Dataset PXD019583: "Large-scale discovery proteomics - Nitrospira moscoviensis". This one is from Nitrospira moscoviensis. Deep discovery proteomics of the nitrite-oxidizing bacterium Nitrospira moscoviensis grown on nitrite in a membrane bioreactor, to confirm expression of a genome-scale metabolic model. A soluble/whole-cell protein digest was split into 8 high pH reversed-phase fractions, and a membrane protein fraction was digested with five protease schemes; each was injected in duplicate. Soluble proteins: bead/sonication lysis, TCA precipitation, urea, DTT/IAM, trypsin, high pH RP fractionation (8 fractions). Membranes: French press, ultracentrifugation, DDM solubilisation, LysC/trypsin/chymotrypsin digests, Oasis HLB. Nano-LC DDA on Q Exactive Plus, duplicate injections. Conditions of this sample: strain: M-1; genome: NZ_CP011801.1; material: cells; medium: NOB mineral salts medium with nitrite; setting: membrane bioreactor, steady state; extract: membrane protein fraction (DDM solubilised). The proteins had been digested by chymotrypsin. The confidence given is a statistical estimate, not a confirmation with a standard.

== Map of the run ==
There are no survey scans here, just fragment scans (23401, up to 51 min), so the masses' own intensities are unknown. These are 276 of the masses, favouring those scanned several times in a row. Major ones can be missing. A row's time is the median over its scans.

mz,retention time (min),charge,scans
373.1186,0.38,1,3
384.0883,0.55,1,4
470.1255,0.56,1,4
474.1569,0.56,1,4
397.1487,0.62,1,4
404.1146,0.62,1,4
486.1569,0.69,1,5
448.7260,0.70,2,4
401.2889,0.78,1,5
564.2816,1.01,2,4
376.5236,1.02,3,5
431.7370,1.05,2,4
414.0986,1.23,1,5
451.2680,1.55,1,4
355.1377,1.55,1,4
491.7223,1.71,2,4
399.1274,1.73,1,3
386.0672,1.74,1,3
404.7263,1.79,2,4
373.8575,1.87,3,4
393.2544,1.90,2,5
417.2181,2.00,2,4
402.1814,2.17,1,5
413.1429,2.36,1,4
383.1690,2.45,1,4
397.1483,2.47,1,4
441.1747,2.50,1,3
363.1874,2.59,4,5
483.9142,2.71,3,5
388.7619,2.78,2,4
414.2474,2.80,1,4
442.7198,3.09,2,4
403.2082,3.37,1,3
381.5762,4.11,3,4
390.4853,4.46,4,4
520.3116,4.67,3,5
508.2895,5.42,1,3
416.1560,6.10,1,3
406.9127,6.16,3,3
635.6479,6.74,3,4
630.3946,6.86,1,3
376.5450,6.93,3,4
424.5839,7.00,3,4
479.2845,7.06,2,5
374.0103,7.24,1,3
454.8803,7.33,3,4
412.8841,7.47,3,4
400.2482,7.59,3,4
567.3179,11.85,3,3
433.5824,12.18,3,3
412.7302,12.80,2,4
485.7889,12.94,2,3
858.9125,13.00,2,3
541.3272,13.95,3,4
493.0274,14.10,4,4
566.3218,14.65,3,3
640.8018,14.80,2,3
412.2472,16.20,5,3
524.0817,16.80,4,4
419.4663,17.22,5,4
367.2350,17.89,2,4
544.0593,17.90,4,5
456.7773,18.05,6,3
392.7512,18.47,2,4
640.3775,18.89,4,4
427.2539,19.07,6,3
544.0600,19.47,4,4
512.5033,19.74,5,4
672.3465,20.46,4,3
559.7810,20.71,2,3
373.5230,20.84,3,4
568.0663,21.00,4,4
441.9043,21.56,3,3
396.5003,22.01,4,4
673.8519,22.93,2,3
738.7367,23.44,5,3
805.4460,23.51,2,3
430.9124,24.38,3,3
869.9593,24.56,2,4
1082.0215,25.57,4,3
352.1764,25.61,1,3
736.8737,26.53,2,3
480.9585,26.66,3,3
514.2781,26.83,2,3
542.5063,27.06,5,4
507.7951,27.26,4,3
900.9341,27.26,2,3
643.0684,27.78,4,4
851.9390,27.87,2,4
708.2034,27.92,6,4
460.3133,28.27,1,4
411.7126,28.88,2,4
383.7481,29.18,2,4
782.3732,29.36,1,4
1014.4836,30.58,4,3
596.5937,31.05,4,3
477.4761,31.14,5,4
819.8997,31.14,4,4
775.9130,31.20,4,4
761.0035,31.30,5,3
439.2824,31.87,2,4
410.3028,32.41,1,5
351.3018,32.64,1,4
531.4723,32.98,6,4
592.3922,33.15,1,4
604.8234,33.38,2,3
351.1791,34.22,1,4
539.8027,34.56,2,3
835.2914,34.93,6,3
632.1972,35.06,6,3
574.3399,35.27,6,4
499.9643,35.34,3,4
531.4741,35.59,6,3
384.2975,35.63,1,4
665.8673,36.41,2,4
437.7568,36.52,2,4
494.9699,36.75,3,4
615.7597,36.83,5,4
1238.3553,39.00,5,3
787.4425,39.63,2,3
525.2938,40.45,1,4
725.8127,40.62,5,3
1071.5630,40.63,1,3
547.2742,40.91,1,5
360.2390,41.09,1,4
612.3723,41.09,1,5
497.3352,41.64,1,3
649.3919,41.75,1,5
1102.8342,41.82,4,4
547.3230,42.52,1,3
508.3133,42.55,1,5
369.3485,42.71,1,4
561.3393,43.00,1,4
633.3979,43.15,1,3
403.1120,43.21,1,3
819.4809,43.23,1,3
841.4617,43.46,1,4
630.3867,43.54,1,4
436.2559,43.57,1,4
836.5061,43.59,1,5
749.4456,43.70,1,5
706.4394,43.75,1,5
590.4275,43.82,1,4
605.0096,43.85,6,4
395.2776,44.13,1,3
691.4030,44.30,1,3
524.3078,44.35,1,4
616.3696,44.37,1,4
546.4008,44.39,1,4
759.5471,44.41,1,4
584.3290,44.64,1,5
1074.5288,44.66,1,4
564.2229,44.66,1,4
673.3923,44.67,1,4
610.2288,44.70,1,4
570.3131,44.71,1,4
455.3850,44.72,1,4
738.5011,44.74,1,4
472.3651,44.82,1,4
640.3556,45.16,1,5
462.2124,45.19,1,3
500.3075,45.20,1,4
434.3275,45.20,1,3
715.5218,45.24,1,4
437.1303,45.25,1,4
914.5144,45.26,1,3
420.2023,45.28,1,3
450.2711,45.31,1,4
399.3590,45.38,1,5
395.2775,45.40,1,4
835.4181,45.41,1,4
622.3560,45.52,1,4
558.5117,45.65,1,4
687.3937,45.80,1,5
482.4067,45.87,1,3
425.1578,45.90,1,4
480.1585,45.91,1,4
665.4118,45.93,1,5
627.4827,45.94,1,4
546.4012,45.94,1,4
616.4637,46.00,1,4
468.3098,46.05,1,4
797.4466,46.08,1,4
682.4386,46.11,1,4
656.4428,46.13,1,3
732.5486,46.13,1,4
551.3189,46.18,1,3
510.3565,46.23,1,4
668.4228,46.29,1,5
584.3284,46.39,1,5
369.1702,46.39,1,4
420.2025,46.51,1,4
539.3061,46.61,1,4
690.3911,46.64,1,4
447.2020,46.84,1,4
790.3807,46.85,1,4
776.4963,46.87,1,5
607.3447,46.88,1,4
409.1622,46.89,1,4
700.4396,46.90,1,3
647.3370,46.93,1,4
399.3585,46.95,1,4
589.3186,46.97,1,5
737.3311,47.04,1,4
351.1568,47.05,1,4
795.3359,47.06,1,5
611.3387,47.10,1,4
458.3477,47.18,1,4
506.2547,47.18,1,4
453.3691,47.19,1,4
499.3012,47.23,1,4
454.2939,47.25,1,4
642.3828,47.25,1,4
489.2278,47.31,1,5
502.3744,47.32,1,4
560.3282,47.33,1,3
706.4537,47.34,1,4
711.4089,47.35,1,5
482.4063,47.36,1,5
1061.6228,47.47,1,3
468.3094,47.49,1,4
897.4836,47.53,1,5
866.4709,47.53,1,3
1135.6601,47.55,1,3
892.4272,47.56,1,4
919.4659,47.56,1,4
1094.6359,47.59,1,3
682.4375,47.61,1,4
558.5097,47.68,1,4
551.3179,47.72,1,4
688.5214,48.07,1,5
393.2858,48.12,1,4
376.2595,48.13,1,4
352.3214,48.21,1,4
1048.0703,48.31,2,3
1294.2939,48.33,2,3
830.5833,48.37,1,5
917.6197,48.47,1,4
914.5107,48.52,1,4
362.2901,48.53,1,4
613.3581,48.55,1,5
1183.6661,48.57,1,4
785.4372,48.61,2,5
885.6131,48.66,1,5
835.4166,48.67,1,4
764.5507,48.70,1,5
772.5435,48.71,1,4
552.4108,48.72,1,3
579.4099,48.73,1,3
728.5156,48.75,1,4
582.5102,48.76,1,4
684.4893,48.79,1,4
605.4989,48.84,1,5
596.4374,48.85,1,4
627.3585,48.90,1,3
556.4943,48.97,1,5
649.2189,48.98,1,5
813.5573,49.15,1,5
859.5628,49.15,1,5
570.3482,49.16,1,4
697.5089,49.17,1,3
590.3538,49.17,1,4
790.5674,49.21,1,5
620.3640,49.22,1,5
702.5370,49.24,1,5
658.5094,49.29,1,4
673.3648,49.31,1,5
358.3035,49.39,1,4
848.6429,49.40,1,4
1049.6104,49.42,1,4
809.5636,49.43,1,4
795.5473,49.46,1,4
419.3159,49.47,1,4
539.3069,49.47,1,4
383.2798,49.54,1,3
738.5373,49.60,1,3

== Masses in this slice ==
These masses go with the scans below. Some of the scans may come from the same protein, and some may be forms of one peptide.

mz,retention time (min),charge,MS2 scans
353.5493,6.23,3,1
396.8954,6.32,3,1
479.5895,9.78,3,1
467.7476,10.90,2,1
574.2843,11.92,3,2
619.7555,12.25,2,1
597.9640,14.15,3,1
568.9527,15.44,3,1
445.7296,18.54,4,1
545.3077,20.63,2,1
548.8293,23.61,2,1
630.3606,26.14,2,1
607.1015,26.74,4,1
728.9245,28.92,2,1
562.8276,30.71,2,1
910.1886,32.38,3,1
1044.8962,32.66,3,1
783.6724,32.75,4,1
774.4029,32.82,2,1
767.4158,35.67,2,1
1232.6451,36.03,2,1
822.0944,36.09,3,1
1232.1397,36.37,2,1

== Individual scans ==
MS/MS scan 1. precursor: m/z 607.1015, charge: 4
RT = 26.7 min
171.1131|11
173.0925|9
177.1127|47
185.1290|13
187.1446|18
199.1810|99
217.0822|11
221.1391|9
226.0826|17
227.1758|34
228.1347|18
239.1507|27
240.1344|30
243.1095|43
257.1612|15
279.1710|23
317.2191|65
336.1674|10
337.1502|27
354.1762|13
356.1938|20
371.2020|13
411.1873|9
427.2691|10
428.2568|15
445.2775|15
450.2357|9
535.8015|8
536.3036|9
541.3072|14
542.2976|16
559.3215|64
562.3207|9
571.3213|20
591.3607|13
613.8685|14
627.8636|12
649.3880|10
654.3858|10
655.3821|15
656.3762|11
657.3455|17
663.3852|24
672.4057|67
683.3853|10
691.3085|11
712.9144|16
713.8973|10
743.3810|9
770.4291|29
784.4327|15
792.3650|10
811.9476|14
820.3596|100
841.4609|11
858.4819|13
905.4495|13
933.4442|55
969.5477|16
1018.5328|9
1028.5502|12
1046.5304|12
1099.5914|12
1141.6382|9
Peptide candidates: {"IIGDRQTGKTAIAVDTIINQKGL": "confident, 99%"}
Explained peaks:
mz,ion
171.1131,y2-H2O
173.0925,internal-TA
185.1290,internal-AI
199.1810,a2
217.0822,internal-DT
227.1758,b2
228.1347,internal-IN
243.1095,internal-NQ
257.1612,internal-QK
317.2191,y3
356.1938,internal-INQ
371.2020,internal-NQK
427.2691,y4-H2O
445.2775,y4
535.8015,b10++
536.3036,y20++++
542.2976,y5-NH3
559.3215,y5
562.3207,b11-H2O++
571.3213,b11++
627.8636,b12++
655.3821,y6-NH3
663.3852,b13++
672.4057,y6
683.3853,b6
712.9144,b14++
770.4291,b15++
784.4327,b7
811.9476,b16-H2O++
841.4609,b8
969.5477,b9
1141.6382,b11

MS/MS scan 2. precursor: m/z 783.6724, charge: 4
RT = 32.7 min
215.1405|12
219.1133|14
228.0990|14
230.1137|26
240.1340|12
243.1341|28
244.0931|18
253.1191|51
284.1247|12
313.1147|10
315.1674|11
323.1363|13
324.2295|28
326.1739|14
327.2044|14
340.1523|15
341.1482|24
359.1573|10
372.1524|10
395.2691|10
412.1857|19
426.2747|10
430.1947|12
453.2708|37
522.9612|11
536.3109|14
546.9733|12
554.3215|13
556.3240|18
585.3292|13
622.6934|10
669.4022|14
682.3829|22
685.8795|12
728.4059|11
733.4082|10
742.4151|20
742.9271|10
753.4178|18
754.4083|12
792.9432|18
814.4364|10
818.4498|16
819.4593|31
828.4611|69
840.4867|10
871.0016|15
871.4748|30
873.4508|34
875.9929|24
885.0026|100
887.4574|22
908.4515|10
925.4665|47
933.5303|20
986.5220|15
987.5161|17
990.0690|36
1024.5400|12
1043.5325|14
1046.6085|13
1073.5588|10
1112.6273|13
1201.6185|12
Peptide candidates: {"ERAAKLSDKLGGGSLTALPIIETQAGDVSAY": "confident, 99%"}
Explained peaks:
mz,ion
215.1405,internal-LT
230.1137,internal-TQ
243.1341,internal-IE
244.0931,internal-AGD
253.1191,y2
315.1674,internal-GGSL
324.2295,internal-LPI
340.1523,y3
341.1482,internal-ETQ-H2O
359.1573,internal-ETQ
372.1524,internal-QAGD
395.2691,internal-ALPI
430.1947,internal-ETQA
453.2708,internal-PIIE
554.3215,internal-PIIET
556.3240,b5
585.3292,b11++
622.6934,b19+++
669.4022,b6
682.3829,internal-PIIETQ
685.8795,b14++
733.4082,b15-H2O++
742.4151,b15++
792.9432,b16++
819.4593,b17-H2O++
828.4611,b17++
871.4748,b8
875.9929,b18-H2O++
885.0026,b18++
933.5303,b19++
990.0690,b20++
1046.6085,b21++
1112.6273,b10

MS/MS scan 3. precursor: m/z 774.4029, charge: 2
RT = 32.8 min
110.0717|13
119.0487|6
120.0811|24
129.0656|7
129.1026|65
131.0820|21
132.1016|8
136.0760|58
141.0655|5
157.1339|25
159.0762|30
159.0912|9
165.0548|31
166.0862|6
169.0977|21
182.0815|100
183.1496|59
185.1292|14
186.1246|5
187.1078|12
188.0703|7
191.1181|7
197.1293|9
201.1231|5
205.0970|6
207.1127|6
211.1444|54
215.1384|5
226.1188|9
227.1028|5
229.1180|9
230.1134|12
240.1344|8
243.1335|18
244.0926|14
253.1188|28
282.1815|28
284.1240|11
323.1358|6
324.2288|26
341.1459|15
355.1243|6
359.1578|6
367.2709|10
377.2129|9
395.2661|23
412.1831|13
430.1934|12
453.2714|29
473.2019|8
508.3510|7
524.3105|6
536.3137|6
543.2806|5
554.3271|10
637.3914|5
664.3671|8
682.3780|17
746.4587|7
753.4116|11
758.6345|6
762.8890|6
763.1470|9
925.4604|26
Peptide candidates: {"ALPIIETQAGDVSAY": "confident, 99%"}
Explained peaks:
mz,ion
136.0760,imm Y
157.1339,a2
182.0815,y1
185.1292,b2
244.0926,internal-AGD
253.1188,y2
282.1815,b3
324.2288,internal-LPI
341.1459,internal-ETQ-H2O
359.1578,internal-ETQ
367.2709,a4
395.2661,b4
430.1934,internal-ETQA
453.2714,internal-PIIE
508.3510,b5
637.3914,b6
682.3780,internal-PIIETQ

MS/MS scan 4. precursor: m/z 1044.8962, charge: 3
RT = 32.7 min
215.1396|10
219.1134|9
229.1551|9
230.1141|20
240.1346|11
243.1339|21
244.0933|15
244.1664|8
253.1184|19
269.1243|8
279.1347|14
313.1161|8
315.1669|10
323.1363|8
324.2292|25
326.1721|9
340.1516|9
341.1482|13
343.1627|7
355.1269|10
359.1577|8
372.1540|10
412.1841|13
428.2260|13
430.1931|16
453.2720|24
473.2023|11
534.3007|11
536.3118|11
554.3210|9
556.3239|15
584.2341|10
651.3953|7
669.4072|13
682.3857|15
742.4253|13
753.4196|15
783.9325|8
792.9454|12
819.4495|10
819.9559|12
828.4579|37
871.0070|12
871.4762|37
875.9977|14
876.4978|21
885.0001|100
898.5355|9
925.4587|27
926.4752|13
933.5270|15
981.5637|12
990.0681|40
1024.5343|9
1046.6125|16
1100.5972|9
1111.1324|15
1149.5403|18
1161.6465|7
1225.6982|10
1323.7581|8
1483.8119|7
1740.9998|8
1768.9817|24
Peptide candidates: {"ERAAKLSDKLGGGSLTALPIIETQAGDVSAY as its M+1 isotope": "confident, 99%"}
Explained peaks:
mz,ion
215.1396,internal-LT
230.1141,internal-TQ
243.1339,internal-IE
244.0933,internal-AGD
253.1184,y2
269.1243,b2-NH3
315.1669,internal-GGSL
324.2292,internal-LPI
340.1516,y3
341.1482,internal-ETQ-H2O
343.1627,internal-AGDV
359.1577,internal-ETQ
372.1540,internal-QAGD
428.2260,b4
430.1931,internal-ETQA
453.2720,internal-PIIE
554.3210,internal-PIIET
556.3239,b5
651.3953,b6-H2O
669.4072,b6
742.4253,b15++
783.9325,b16-H2O++
792.9454,b16++
819.4495,b17-H2O++
819.9559,b17-NH3++
828.4579,b17++
871.4762,b8
875.9977,b18-H2O++
876.4978,b18-NH3++
885.0001,b18++
933.5270,b19++
981.5637,b9-H2O
990.0681,b20++
1046.6125,b21++
1111.1324,b22++
1161.6465,b23++
1225.6982,b24++
1483.8119,b15
1740.9998,a18
1768.9817,b18

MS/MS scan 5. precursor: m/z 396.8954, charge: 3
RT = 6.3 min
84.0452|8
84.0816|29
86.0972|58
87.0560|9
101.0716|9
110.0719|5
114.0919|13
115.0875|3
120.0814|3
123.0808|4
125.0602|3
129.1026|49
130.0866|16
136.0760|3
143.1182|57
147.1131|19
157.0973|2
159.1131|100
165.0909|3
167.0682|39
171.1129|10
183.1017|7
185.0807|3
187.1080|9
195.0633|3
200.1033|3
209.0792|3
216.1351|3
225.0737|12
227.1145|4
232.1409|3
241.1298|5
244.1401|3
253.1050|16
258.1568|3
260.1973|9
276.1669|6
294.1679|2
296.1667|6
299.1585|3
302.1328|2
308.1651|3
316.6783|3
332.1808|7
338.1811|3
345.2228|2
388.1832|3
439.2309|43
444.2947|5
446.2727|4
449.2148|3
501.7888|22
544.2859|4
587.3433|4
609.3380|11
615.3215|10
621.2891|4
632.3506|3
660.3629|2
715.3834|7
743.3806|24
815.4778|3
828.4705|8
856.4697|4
Peptide candidates: {"SVSRVGGSAQIK": "fairly confident, 85%"}
Explained peaks:
mz,ion
84.0452,imm Q-NH3
84.0816,imm K-NH3
86.0972,imm L/I
101.0716,imm Q
129.1026,y1-H2O
130.0866,y1-NH3
147.1131,y1
159.1131,a2
187.1080,b2
260.1973,y2
501.7888,y10++
660.3629,y7

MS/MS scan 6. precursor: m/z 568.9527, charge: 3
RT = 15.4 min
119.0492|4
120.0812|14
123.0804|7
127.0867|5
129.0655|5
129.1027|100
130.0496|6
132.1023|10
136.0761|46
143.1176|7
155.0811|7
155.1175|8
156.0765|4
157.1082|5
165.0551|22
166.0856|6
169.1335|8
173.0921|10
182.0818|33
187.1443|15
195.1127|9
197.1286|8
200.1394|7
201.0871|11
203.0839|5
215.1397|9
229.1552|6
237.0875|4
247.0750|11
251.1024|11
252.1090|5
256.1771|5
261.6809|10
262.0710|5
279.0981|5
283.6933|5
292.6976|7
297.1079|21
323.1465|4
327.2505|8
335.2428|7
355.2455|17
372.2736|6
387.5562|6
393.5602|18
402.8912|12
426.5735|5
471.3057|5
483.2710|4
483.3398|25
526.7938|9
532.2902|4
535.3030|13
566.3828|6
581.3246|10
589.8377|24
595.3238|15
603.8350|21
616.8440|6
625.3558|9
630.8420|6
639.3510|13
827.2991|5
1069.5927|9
Peptide candidates: {"RVVKTLEENHAMDY": "confident, 99%"}
Explained peaks:
mz,ion
136.0761,imm Y
182.0818,y1
256.1771,b2
279.0981,y2-H2O
283.6933,b5-H2O++
292.6976,b5++
297.1079,y2
323.1465,internal-NHA
327.2505,a3
355.2455,b3
483.3398,b4
526.7938,b9-NH3++
535.3030,b9++
566.3828,b5-H2O
595.3238,b10-NH3++
603.8350,b10++
630.8420,b11-NH3++
639.3510,b11++
1069.5927,b9

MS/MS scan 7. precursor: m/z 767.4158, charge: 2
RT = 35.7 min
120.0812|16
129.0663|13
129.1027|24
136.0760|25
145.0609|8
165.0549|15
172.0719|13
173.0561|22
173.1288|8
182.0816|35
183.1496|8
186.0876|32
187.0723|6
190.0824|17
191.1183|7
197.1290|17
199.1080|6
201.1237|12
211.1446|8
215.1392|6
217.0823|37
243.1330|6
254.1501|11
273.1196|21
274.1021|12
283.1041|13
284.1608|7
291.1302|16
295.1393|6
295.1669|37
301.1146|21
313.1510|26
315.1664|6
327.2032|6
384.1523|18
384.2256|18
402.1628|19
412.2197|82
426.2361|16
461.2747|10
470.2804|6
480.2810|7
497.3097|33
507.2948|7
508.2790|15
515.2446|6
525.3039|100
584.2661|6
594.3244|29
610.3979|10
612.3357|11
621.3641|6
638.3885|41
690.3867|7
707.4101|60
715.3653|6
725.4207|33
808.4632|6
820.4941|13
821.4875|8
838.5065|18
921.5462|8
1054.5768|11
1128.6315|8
Peptide candidates: {"IPTNVISITDGQIY": "confident, 99%"}
Explained peaks:
mz,ion
136.0760,imm Y
182.0816,y1
183.1496,a2
211.1446,b2
274.1021,internal-TDG
295.1393,internal-PTN-H2O
295.1669,y2
301.1146,internal-DGQ
313.1510,internal-PTN
315.1664,internal-TNV
327.2032,internal-NVI
402.1628,internal-TDGQ
412.2197,internal-PTNV
426.2361,b4
497.3097,a5
507.2948,b5-H2O
508.2790,b5-NH3
525.3039,b5
610.3979,a6
612.3357,internal-PTNVIS
621.3641,b6-NH3
638.3885,b6
707.4101,b7-H2O
725.4207,b7
820.4941,b8-H2O
838.5065,b8
921.5462,b9-H2O
1054.5768,b10

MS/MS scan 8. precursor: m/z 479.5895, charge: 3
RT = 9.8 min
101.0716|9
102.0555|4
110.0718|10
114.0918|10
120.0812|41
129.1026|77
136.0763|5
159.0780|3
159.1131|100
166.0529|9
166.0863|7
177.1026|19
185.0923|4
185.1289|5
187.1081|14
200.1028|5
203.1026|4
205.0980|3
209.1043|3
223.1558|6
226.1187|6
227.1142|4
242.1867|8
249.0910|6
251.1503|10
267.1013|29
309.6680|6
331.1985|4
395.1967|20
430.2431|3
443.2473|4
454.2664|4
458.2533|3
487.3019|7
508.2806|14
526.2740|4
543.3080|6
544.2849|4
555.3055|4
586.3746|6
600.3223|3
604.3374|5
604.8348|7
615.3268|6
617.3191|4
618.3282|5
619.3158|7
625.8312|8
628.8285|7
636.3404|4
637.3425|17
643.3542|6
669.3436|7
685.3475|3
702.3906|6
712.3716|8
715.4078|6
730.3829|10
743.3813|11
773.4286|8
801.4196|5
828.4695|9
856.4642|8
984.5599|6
Compared with scan 5, this peptide measures about 248.08 Da heavier. The peaks in common include that scan's b2. Moved by the same mass, divided by the ion's charge: that scan's y1 to 395.1967 (y3 here), y2 to 508.2806 (y4 here), y10++ to 625.8312 (y12++ here).
Peptide candidates: {"SVSRVGGSAQIKTM[Oxidation]": "confident, 99%"}
Explained peaks:
mz,ion
101.0716,imm Q
102.0555,y1-CH4SO
159.1131,a2
166.0529,y1
187.1081,b2
203.1026,y2-CH4SO
249.0910,y2-H2O
267.1013,y2
309.6680,y5-H2O++
331.1985,y3-CH4SO
395.1967,y3
430.2431,b4
508.2806,y4
617.3191,y12-NH3++
618.3282,y5-H2O
619.3158,y5-NH3
625.8312,y12++
636.3404,y5
643.3542,b7
702.3906,a8
712.3716,b8-H2O
730.3829,b8
773.4286,a9
801.4196,b9

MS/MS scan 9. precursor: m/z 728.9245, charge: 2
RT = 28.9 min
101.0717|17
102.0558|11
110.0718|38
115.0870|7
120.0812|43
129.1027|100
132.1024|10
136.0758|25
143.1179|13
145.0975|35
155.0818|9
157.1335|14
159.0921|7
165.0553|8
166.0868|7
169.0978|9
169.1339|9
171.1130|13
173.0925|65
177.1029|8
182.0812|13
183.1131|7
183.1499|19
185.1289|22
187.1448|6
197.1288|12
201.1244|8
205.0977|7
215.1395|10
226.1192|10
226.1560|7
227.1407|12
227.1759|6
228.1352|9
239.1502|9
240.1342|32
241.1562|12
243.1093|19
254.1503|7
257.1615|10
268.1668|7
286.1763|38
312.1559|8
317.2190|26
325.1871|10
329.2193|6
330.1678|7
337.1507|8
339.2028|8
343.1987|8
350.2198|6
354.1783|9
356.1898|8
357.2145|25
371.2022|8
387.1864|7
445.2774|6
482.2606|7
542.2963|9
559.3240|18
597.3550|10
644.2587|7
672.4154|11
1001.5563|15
Relative to scan 1, the neutral mass is about 968.54 Da lighter. Recurring here: that scan's y3, y4 and y5. Shifted by that mass: scan 1's b11 to 173.0925 (b2 here).
Peptide candidates: {"TAIAVDTIINQKGL": "confident, 99%"}
Explained peaks:
mz,ion
101.0717,imm Q
132.1024,y1
145.0975,a2
155.0818,b2-H2O
171.1130,y2-H2O
173.0925,b2
268.1668,b3-H2O
286.1763,b3
312.1559,internal-DTI-H2O
317.2190,y3
329.2193,a4
330.1678,internal-DTI
339.2028,b4-H2O
357.2145,b4
371.2022,internal-NQK
387.1864,internal-AVDT
445.2774,y4
542.2963,y5-NH3
559.3240,y5
1001.5563,y9

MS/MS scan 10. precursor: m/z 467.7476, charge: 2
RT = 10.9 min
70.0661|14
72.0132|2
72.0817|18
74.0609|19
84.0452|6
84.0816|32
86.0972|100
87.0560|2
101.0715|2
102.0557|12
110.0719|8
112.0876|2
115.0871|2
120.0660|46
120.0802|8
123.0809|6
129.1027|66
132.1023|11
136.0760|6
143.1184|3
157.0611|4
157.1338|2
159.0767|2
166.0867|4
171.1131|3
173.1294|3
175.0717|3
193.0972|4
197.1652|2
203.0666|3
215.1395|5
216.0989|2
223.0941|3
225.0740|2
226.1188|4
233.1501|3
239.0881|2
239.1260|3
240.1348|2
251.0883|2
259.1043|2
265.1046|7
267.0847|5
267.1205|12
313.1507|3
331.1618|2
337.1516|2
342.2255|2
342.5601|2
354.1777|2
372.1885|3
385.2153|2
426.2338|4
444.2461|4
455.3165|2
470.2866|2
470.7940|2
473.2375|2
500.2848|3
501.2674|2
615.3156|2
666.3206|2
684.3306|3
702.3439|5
Peptide candidates: {"SDKLGGGSLT": "confident, 99%"}
Explained peaks:
mz,ion
74.0609,imm T
84.0816,imm K-NH3
86.0972,imm L/I
102.0557,y1-H2O
120.0660,y1
175.0717,a2
203.0666,b2
215.1395,y2-H2O
233.1501,y2
259.1043,internal-GGGS
313.1507,b3-H2O
331.1618,b3
426.2338,b4-H2O
444.2461,b4
473.2375,y6-H2O
501.2674,b5
615.3156,b7
684.3306,b8-H2O
702.3439,b8

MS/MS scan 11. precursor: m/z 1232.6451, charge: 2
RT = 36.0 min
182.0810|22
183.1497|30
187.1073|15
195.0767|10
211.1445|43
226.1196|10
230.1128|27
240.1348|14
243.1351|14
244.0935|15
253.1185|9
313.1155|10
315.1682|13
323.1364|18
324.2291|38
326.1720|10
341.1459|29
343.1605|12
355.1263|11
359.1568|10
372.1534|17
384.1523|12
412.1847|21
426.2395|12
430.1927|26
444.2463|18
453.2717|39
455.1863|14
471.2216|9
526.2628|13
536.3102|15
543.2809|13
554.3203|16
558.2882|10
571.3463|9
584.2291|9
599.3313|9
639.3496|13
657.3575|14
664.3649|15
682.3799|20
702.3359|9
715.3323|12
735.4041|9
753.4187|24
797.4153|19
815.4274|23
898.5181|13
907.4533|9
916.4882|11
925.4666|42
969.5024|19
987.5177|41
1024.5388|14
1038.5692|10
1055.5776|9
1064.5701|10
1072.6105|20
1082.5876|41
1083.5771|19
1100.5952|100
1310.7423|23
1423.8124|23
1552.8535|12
Peptide candidates: {"SDKLGGGSLTALPIIETQAGDVSAY as its M+1 isotope": "confident, 98%"}
Explained peaks:
mz,ion
182.0810,y1
244.0935,internal-AGD
253.1185,y2
315.1682,internal-GGSL
324.2291,internal-LPI
341.1459,internal-ETQ-H2O
343.1605,internal-AGDV
359.1568,internal-ETQ
372.1534,internal-QAGD
426.2395,b4-H2O
430.1927,internal-ETQA
444.2463,b4
453.2717,internal-PIIE
554.3203,internal-PIIET
558.2882,b6
599.3313,b13++
682.3799,internal-PIIETQ
702.3359,b8
797.4153,b9-H2O
815.4274,b9
916.4882,b10
969.5024,b11-H2O
987.5177,b11
1082.5876,b12-H2O
1083.5771,b12-NH3
1100.5952,b12
1310.7423,b14
1423.8124,b15
1552.8535,b16

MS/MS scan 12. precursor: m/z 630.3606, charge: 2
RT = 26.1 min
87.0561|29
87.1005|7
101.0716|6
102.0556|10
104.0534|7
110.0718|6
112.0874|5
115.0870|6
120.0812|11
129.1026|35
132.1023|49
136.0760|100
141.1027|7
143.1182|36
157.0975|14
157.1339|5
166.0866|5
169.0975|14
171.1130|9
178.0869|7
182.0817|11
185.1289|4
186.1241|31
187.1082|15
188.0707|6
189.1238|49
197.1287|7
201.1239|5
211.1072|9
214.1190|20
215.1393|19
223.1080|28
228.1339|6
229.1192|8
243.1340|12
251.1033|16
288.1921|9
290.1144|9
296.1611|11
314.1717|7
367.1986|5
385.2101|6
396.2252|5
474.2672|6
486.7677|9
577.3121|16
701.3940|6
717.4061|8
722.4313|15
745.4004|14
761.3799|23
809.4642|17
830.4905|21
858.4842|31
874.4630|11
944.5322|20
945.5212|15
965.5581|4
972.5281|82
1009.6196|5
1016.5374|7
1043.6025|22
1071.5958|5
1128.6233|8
Peptide candidates: {"YSGIRPAINVGL": "confident, 99%"}
Explained peaks:
mz,ion
87.0561,imm N
112.0874,imm R-NH3
129.1026,internal-VG-CO
132.1023,y1
136.0760,imm Y
141.1027,internal-PA-CO
157.0975,internal-VG
157.1339,internal-AI-CO
169.0975,internal-PA
171.1130,y2-H2O
185.1289,internal-AI
186.1241,internal-NV-CO
189.1238,y2
214.1190,internal-NV
223.1080,a2
228.1339,internal-IN
251.1033,b2
288.1921,y3
290.1144,b3-H2O
385.2101,y4-NH3
396.2252,internal-PAIN
486.7677,b9++
577.3121,b5
717.4061,a7
745.4004,b7
830.4905,a8
858.4842,b8
944.5322,a9
972.5281,b9
1009.6196,y10
1043.6025,a10
1071.5958,b10
1128.6233,b11

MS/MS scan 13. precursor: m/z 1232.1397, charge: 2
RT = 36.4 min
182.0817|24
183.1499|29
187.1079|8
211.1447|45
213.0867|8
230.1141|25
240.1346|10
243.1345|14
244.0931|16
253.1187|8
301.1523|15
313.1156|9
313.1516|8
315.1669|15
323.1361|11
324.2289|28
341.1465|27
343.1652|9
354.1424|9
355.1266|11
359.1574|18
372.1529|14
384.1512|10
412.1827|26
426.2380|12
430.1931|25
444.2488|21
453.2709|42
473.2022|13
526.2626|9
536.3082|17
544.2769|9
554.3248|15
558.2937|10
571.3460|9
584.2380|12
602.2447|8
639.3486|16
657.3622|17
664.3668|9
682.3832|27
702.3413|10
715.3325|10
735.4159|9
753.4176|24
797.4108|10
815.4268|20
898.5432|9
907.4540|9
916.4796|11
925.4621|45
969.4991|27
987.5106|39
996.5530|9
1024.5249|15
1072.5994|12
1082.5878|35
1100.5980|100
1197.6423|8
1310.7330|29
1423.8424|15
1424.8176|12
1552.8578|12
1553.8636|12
Relative to scan 3, the neutral mass is about 915.47 Da heavier. Shared peaks include that scan's y1 and y2. Shifted by that mass: that scan's b2 to 1100.5980 (b12 here), b3 to 1197.6423 (b13 here), b4 to 1310.7330 (b14 here), b6 to 1552.8578 (b16 here).
Peptide candidates: {"SDKLGGGSLTALPIIETQAGDVSAY": "confident, 99%"}
Explained peaks:
mz,ion
182.0817,y1
244.0931,internal-AGD
253.1187,y2
301.1523,internal-TQA
313.1516,b3-H2O
315.1669,internal-GGSL
324.2289,internal-LPI
341.1465,internal-ETQ-H2O
359.1574,internal-ETQ
372.1529,internal-QAGD
426.2380,b4-H2O
430.1931,internal-ETQA
444.2488,b4
453.2709,internal-PIIE
558.2937,b6
702.3413,b8
797.4108,b9-H2O
815.4268,b9
916.4796,b10
969.4991,b11-H2O
987.5106,b11
1072.5994,a12
1082.5878,b12-H2O
1100.5980,b12
1197.6423,b13
1310.7330,b14
1552.8578,b16
1553.8636,b16 isotope

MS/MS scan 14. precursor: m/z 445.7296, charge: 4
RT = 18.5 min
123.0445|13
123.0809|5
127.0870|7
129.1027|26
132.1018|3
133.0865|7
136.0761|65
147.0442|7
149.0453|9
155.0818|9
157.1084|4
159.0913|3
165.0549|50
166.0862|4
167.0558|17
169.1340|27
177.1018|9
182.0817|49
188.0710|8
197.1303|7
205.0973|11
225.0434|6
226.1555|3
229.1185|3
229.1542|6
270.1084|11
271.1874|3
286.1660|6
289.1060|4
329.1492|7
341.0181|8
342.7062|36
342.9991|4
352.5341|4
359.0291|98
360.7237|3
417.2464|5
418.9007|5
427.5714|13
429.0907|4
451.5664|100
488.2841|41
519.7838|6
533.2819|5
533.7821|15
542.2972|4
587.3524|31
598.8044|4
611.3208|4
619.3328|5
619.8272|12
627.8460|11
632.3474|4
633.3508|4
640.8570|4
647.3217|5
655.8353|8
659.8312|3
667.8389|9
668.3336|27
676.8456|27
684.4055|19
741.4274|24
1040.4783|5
Peptide candidates: {"RRPPGREAYPGDVFY": "confident, 99%"}
Explained peaks:
mz,ion
136.0761,imm Y
157.1084,b2++
182.0817,y1
270.1084,internal-PGD
329.1492,y2
360.7237,b6++
451.5664,b12+++
533.7821,b9-NH3++
542.2972,b9++
619.3328,b11++
667.8389,b12-H2O++
668.3336,b12-NH3++
676.8456,b12++

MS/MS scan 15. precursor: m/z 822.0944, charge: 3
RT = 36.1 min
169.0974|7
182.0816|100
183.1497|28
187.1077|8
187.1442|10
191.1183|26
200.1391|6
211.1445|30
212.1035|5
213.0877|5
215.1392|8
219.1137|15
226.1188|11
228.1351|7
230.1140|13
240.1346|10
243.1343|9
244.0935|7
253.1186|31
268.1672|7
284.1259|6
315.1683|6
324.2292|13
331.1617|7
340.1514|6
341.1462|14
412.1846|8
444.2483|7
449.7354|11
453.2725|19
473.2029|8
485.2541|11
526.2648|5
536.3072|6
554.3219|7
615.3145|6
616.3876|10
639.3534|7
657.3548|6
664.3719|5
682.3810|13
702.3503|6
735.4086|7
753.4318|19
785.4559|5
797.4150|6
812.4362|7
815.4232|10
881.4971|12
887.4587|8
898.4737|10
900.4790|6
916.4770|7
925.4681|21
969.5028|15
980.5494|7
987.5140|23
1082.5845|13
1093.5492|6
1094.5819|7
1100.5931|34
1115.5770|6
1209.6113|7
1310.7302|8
Peptide candidates: {"SDKLGGGSLTALPIIETQAGDVSAY as its M+1 isotope": "confident, 99%"}
Explained peaks:
mz,ion
169.0974,internal-VS-H2O
182.0816,y1
183.1497,internal-LP-CO
187.1077,internal-VS
187.1442,internal-LT-CO
211.1445,internal-LP
212.1035,internal-TQ-H2O
215.1392,internal-LT
228.1351,internal-LGG
230.1140,internal-TQ
243.1343,internal-IE
244.0935,internal-AGD
253.1186,y2
315.1683,internal-GGSL
324.2292,internal-LPI
331.1617,b3
340.1514,y3
444.2483,b4
449.7354,b10-H2O++
453.2725,internal-PIIE
485.2541,b11-H2O++
554.3219,internal-PIIET
615.3145,b7
682.3810,internal-PIIETQ
702.3503,b8
797.4150,b9-H2O
815.4232,b9
898.4737,b10-H2O
916.4770,b10
969.5028,b11-H2O
987.5140,b11
1082.5845,b12-H2O
1100.5931,b12
1310.7302,b14

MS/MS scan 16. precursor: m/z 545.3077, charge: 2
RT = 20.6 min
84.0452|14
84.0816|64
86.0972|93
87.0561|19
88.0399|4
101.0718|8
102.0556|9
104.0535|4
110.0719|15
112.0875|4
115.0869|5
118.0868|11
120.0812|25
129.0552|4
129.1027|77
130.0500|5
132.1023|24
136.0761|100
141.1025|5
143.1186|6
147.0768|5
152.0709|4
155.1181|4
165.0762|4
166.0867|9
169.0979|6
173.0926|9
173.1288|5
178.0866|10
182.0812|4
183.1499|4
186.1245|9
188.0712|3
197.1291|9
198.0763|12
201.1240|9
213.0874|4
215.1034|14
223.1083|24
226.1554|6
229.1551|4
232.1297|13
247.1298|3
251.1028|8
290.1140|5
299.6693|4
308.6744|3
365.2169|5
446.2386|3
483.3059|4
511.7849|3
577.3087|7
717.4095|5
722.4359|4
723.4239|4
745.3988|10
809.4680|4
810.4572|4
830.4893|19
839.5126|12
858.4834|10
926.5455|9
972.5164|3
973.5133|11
Relative to scan 12, the neutral mass is about 170.11 Da lighter. Shared peaks include scan 12's b2, b5, b7, b8 and b9. Moved by the same mass: that scan's y3 to 118.0868 (y1 here), y10 to 839.5126 (y8 here).
Peptide candidates: {"YSGIRPAINV": "confident, 99%"}
Explained peaks:
mz,ion
86.0972,imm L/I
87.0561,imm N
112.0875,imm R-NH3
118.0868,y1
136.0761,imm Y
215.1034,y2-NH3
223.1083,a2
232.1297,y2
251.1028,b2
290.1140,b3-H2O
577.3087,b5
717.4095,a7
745.3988,b7
830.4893,a8
839.5126,y8
858.4834,b8
926.5455,y9
972.5164,b9

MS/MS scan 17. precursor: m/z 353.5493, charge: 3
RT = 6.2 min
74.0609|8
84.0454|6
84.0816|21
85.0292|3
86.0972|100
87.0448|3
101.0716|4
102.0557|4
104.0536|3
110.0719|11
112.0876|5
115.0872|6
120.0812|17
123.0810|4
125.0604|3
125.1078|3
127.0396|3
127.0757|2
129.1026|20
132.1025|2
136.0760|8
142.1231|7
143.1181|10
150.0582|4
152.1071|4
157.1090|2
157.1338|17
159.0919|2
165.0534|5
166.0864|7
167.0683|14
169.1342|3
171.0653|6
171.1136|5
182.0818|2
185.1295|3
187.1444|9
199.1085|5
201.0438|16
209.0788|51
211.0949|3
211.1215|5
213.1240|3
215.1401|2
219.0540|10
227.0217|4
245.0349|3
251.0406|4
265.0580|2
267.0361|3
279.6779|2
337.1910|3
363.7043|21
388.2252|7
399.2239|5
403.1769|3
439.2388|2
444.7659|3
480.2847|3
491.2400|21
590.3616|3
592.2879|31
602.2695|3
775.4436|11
Peptide candidates: {"VAIGQKRSTV": "leaning, 80%"}
Explained peaks:
mz,ion
74.0609,imm T
84.0454,imm Q-NH3
84.0816,imm K-NH3
86.0972,imm L/I
101.0716,imm Q
112.0876,imm R-NH3
143.1181,a2
171.1136,b2
388.2252,y7++
444.7659,y8++
480.2847,y9++
590.3616,y5
775.4436,y7

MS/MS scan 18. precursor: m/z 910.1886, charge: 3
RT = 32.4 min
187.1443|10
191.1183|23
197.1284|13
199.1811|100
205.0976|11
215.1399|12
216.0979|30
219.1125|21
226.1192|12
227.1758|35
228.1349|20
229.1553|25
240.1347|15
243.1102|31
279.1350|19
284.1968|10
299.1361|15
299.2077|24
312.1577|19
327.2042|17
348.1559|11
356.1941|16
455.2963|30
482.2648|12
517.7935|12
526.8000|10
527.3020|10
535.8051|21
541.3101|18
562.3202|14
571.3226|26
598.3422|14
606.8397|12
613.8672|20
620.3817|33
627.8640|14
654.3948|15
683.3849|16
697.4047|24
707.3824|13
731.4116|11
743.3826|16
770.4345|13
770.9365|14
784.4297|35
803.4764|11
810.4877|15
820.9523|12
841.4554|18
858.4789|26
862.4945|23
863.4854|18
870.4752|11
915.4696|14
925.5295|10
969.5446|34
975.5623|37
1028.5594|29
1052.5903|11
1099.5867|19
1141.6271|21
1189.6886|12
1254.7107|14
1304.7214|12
Against scan 1, this peptide measures about 303.17 Da heavier. Shared peaks include that scan's b7, b8, b9, b10++, b11, b11++, b12++ and b15++. Moved by the same mass: that scan's y3 to 620.3817 (y6 here), y5 to 862.4945 (y8 here), y6 to 975.5623 (y9 here).
Peptide candidates: {"IIGDRQTGKTAIAVDTIINQKGLGVF": "confident, 99%"}
Explained peaks:
mz,ion
187.1443,internal-TI-CO
197.1284,internal-TI-H2O
199.1811,a2
215.1399,internal-TI
227.1758,b2
228.1349,internal-IN
243.1102,internal-NQ
284.1968,b3
299.2077,internal-KGL
327.2042,internal-GLGV
356.1941,internal-INQ
526.8000,b10-H2O++
527.3020,b10-H2O++ isotope
535.8051,b10++
562.3202,b11-H2O++
571.3226,b11++
620.3817,y6
627.8640,b12++
683.3849,b6
731.4116,y7-NH3
770.4345,b15++
770.9365,b15++ isotope
784.4297,b7
820.9523,b16++
841.4554,b8
862.4945,y8
925.5295,b18-NH3++
969.5446,b9
975.5623,y9
1052.5903,b10-H2O
1141.6271,b11
1189.6886,y11
1254.7107,b12
1304.7214,y12

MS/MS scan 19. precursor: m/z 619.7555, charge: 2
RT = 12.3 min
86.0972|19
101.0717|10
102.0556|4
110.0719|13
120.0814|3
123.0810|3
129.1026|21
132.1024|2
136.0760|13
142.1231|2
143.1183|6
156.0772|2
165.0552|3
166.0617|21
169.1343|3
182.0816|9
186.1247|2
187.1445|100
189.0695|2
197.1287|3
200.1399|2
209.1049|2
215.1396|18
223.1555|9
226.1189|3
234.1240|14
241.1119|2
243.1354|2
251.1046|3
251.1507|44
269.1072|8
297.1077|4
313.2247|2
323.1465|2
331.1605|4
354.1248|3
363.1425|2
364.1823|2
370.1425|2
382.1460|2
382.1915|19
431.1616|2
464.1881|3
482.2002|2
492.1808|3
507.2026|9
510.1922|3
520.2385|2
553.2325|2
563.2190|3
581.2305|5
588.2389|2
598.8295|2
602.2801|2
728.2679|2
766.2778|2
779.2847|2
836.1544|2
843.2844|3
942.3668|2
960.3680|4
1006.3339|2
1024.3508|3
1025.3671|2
Peptide candidates: {"TLEENHAM[Oxidation]DY": "tentative, 45%"}
Explained peaks:
mz,ion
86.0972,imm L/I
102.0556,imm E
110.0719,imm H
136.0760,imm Y
182.0816,y1
187.1445,a2
197.1287,b2-H2O
209.1049,internal-HA
215.1396,b2
243.1354,internal-LE
297.1077,y2
323.1465,internal-NHA
510.1922,internal-EENH
588.2389,y5-CH4SO
766.2778,y6
960.3680,y8-CH4SO
1024.3508,y8

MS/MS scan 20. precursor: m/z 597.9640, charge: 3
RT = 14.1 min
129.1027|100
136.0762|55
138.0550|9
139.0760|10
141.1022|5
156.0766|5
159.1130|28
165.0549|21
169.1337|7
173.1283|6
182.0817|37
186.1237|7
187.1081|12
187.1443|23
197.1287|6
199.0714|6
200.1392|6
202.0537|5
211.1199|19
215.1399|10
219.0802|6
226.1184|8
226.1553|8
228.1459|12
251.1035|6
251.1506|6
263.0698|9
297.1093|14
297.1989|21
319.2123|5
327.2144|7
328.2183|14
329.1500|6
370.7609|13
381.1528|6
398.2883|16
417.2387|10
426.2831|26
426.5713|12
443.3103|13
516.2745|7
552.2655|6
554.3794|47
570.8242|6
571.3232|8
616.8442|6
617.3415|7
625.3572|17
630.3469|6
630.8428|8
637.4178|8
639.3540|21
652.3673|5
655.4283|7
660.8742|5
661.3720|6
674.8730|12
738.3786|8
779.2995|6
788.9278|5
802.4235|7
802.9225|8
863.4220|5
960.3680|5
Peptide candidates: {"ARVVKTLEENHAM[Oxidation]DY": "confident, 99%"}
Explained peaks:
mz,ion
136.0762,imm Y
182.0817,y1
211.1199,b2-NH3
228.1459,b2
297.1093,y2
319.2123,b6-H2O++
327.2144,b3
328.2183,b6++
381.1528,internal-ENH
398.2883,a4
426.2831,b4
554.3794,b5
570.8242,b10++
571.3232,b10++ isotope
630.3469,b11-H2O++
630.8428,b11-NH3++
637.4178,b6-H2O
639.3540,b11++
655.4283,b6
674.8730,b12++
960.3680,y8-CH4SO

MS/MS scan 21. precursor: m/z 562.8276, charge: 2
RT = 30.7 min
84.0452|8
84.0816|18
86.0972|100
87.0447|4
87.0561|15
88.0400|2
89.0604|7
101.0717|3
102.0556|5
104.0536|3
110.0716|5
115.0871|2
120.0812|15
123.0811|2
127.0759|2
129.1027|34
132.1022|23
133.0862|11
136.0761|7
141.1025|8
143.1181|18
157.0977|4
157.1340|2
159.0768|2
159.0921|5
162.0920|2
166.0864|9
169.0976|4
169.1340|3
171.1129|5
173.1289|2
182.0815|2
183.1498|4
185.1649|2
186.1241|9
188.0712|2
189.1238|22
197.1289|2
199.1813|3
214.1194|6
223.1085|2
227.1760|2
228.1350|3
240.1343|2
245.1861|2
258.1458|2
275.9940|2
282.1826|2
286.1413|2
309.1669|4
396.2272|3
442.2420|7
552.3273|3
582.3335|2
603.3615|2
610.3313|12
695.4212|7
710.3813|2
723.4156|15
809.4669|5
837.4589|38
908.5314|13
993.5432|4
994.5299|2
Against scan 12, the neutral mass is about 135.07 Da lighter. Shared peaks include scan 12's y1 and y2. Shifted by that mass: that scan's b5 to 442.2420 (b4 here), b7 to 610.3313 (b6 here), b8 to 723.4156 (b7 here), b9 to 837.4589 (b8 here), b11 to 993.5432 (b10 here).
Peptide candidates: {"[Formyl]-SGIRPAINVGL": "leaning, 75%"}
Explained peaks:
mz,ion
86.0972,imm L/I
87.0561,imm N
88.0400,a1
129.1027,internal-VG-CO
132.1022,y1
141.1025,internal-PA-CO
157.0977,internal-VG
169.0976,internal-PA
171.1129,y2-H2O
186.1241,internal-NV-CO
189.1238,y2
214.1194,internal-NV
228.1350,internal-IN
258.1458,a3
282.1826,internal-PAI
286.1413,b3
396.2272,internal-PAIN
442.2420,b4
582.3335,a6
610.3313,b6
695.4212,a7
723.4156,b7
809.4669,a8
837.4589,b8
993.5432,b10

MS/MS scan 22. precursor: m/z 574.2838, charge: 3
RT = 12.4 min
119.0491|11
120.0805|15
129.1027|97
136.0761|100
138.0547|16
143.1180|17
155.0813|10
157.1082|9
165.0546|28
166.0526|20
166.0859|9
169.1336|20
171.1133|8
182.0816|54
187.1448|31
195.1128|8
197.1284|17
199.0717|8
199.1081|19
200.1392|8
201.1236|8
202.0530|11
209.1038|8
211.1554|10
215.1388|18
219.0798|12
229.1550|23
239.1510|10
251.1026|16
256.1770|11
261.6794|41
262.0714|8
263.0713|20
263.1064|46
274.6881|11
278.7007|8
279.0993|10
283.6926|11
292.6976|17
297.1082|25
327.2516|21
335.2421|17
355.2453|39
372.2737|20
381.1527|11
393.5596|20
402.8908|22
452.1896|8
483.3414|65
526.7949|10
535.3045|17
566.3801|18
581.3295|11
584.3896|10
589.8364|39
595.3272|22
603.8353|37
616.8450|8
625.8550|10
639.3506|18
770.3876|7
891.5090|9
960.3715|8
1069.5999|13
Relative to scan 6, the neutral mass is about 15.99 Da heavier. The peaks in common include that scan's b4, b5++, b9, b9++, b10++, b11++, y1 and y2.
Peptide candidates: {"RVVKTLEENHAM[Oxidation]DY": "confident, 99%"}
Explained peaks:
mz,ion
120.0805,b2-NH3++
136.0761,imm Y
182.0816,y1
187.1448,internal-TL-CO
197.1284,internal-TL-H2O
209.1038,internal-HA
215.1388,internal-TL
219.0798,internal-AM[Oxidation]
239.1510,b2-NH3
256.1770,b2
263.0713,internal-M[Oxidation]D
279.0993,y2-H2O
283.6926,b5-H2O++
292.6976,b5++
297.1082,y2
327.2516,a3
355.2453,b3
381.1527,internal-ENH
452.1896,internal-ENHA
483.3414,b4
526.7949,b9-NH3++
535.3045,b9++
566.3801,b5-H2O
584.3896,b5
603.8353,b10++
639.3506,b11++
770.3876,b13++
960.3715,y8-CH4SO
1069.5999,b9

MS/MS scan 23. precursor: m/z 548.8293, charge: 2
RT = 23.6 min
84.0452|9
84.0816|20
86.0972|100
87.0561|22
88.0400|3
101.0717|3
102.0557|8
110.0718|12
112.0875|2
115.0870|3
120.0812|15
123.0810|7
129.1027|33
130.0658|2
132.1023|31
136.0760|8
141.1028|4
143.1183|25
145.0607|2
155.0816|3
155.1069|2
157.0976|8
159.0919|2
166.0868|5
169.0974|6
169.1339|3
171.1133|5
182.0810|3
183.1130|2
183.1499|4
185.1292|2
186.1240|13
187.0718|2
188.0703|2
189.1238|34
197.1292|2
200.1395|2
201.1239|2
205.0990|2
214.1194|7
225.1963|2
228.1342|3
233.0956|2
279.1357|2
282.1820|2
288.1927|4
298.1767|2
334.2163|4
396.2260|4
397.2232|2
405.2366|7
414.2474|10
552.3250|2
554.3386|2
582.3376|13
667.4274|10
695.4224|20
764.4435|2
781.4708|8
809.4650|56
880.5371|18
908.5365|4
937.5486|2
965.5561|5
Against scan 12, this peptide measures about 163.06 Da lighter. Shared peaks include scan 12's y1, y2 and y3. Moved by the same mass, divided by the ion's charge: scan 12's b5 to 414.2474 (b4 here), b7 to 582.3376 (b6 here), b8 to 695.4224 (b7 here), b9 to 809.4650 (b8 here), b9++ to 405.2366 (b8++ here).
Peptide candidates: {"SGIRPAINVGL": "confident, 99%"}
Explained peaks:
mz,ion
86.0972,imm L/I
87.0561,imm N
112.0875,imm R-NH3
129.1027,internal-VG-CO
132.1023,y1
141.1028,internal-PA-CO
145.0607,b2
157.0976,internal-VG
169.0974,internal-PA
171.1133,y2-H2O
185.1292,internal-AI
186.1240,internal-NV-CO
189.1238,y2
200.1395,internal-IN-CO
214.1194,internal-NV
228.1342,internal-IN
282.1820,internal-PAI
288.1927,y3
396.2260,internal-PAIN
397.2232,b4-NH3
405.2366,b8++
414.2474,b4
554.3386,a6
582.3376,b6
667.4274,a7
695.4224,b7
781.4708,a8
809.4650,b8
880.5371,a9
908.5365,b9
965.5561,b10

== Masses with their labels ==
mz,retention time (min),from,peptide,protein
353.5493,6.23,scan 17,VAIGQKRSTV (uncertain),"atpA, if the peptide is right"
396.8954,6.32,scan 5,SVSRVGGSAQIK,atpA
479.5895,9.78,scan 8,SVSRVGGSAQIKTM[Oxidation],atpA
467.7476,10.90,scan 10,SDKLGGGSLT,atpA
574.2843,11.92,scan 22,RVVKTLEENHAM[Oxidation]DY,atpA
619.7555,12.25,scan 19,TLEENHAM[Oxidation]DY (only a guess),"atpA, if the peptide is right"
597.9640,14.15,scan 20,ARVVKTLEENHAM[Oxidation]DY,atpA
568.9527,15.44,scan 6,RVVKTLEENHAMDY,atpA
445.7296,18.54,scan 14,RRPPGREAYPGDVFY,atpA
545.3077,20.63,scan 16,YSGIRPAINV,atpA
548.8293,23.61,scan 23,SGIRPAINVGL,atpA
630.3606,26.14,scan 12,YSGIRPAINVGL,atpA
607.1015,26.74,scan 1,IIGDRQTGKTAIAVDTIINQKGL,atpA
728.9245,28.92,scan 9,TAIAVDTIINQKGL,atpA
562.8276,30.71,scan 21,[Formyl]-SGIRPAINVGL (uncertain),"atpA, if the peptide is right"
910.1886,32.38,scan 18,IIGDRQTGKTAIAVDTIINQKGLGVF,atpA
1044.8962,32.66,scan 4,ERAAKLSDKLGGGSLTALPIIETQAGDVSAY as its M+1 isotope,atpA
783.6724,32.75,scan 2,ERAAKLSDKLGGGSLTALPIIETQAGDVSAY,atpA
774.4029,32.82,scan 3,ALPIIETQAGDVSAY,atpA
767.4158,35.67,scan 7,IPTNVISITDGQIY,atpA
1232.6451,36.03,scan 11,SDKLGGGSLTALPIIETQAGDVSAY as its M+1 isotope,atpA
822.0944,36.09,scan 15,SDKLGGGSLTALPIIETQAGDVSAY as its M+1 isotope,atpA
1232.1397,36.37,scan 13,SDKLGGGSLTALPIIETQAGDVSAY,atpA

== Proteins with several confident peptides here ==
- Scans 1, 2, 3, 4, 5, 6, 7, 8, 9, 10, 11, 12, 13, 14, 15, 16, 18, 20, 22 and 23: 16 peptides of ATP synthase subunit alpha (atpA, A0A0K2G725). These scans cover residues 167-192, 206-220, 278-292, 299-343 and 350-375 of its 505 residues. Scans 17, 19 and 21 may belong here too.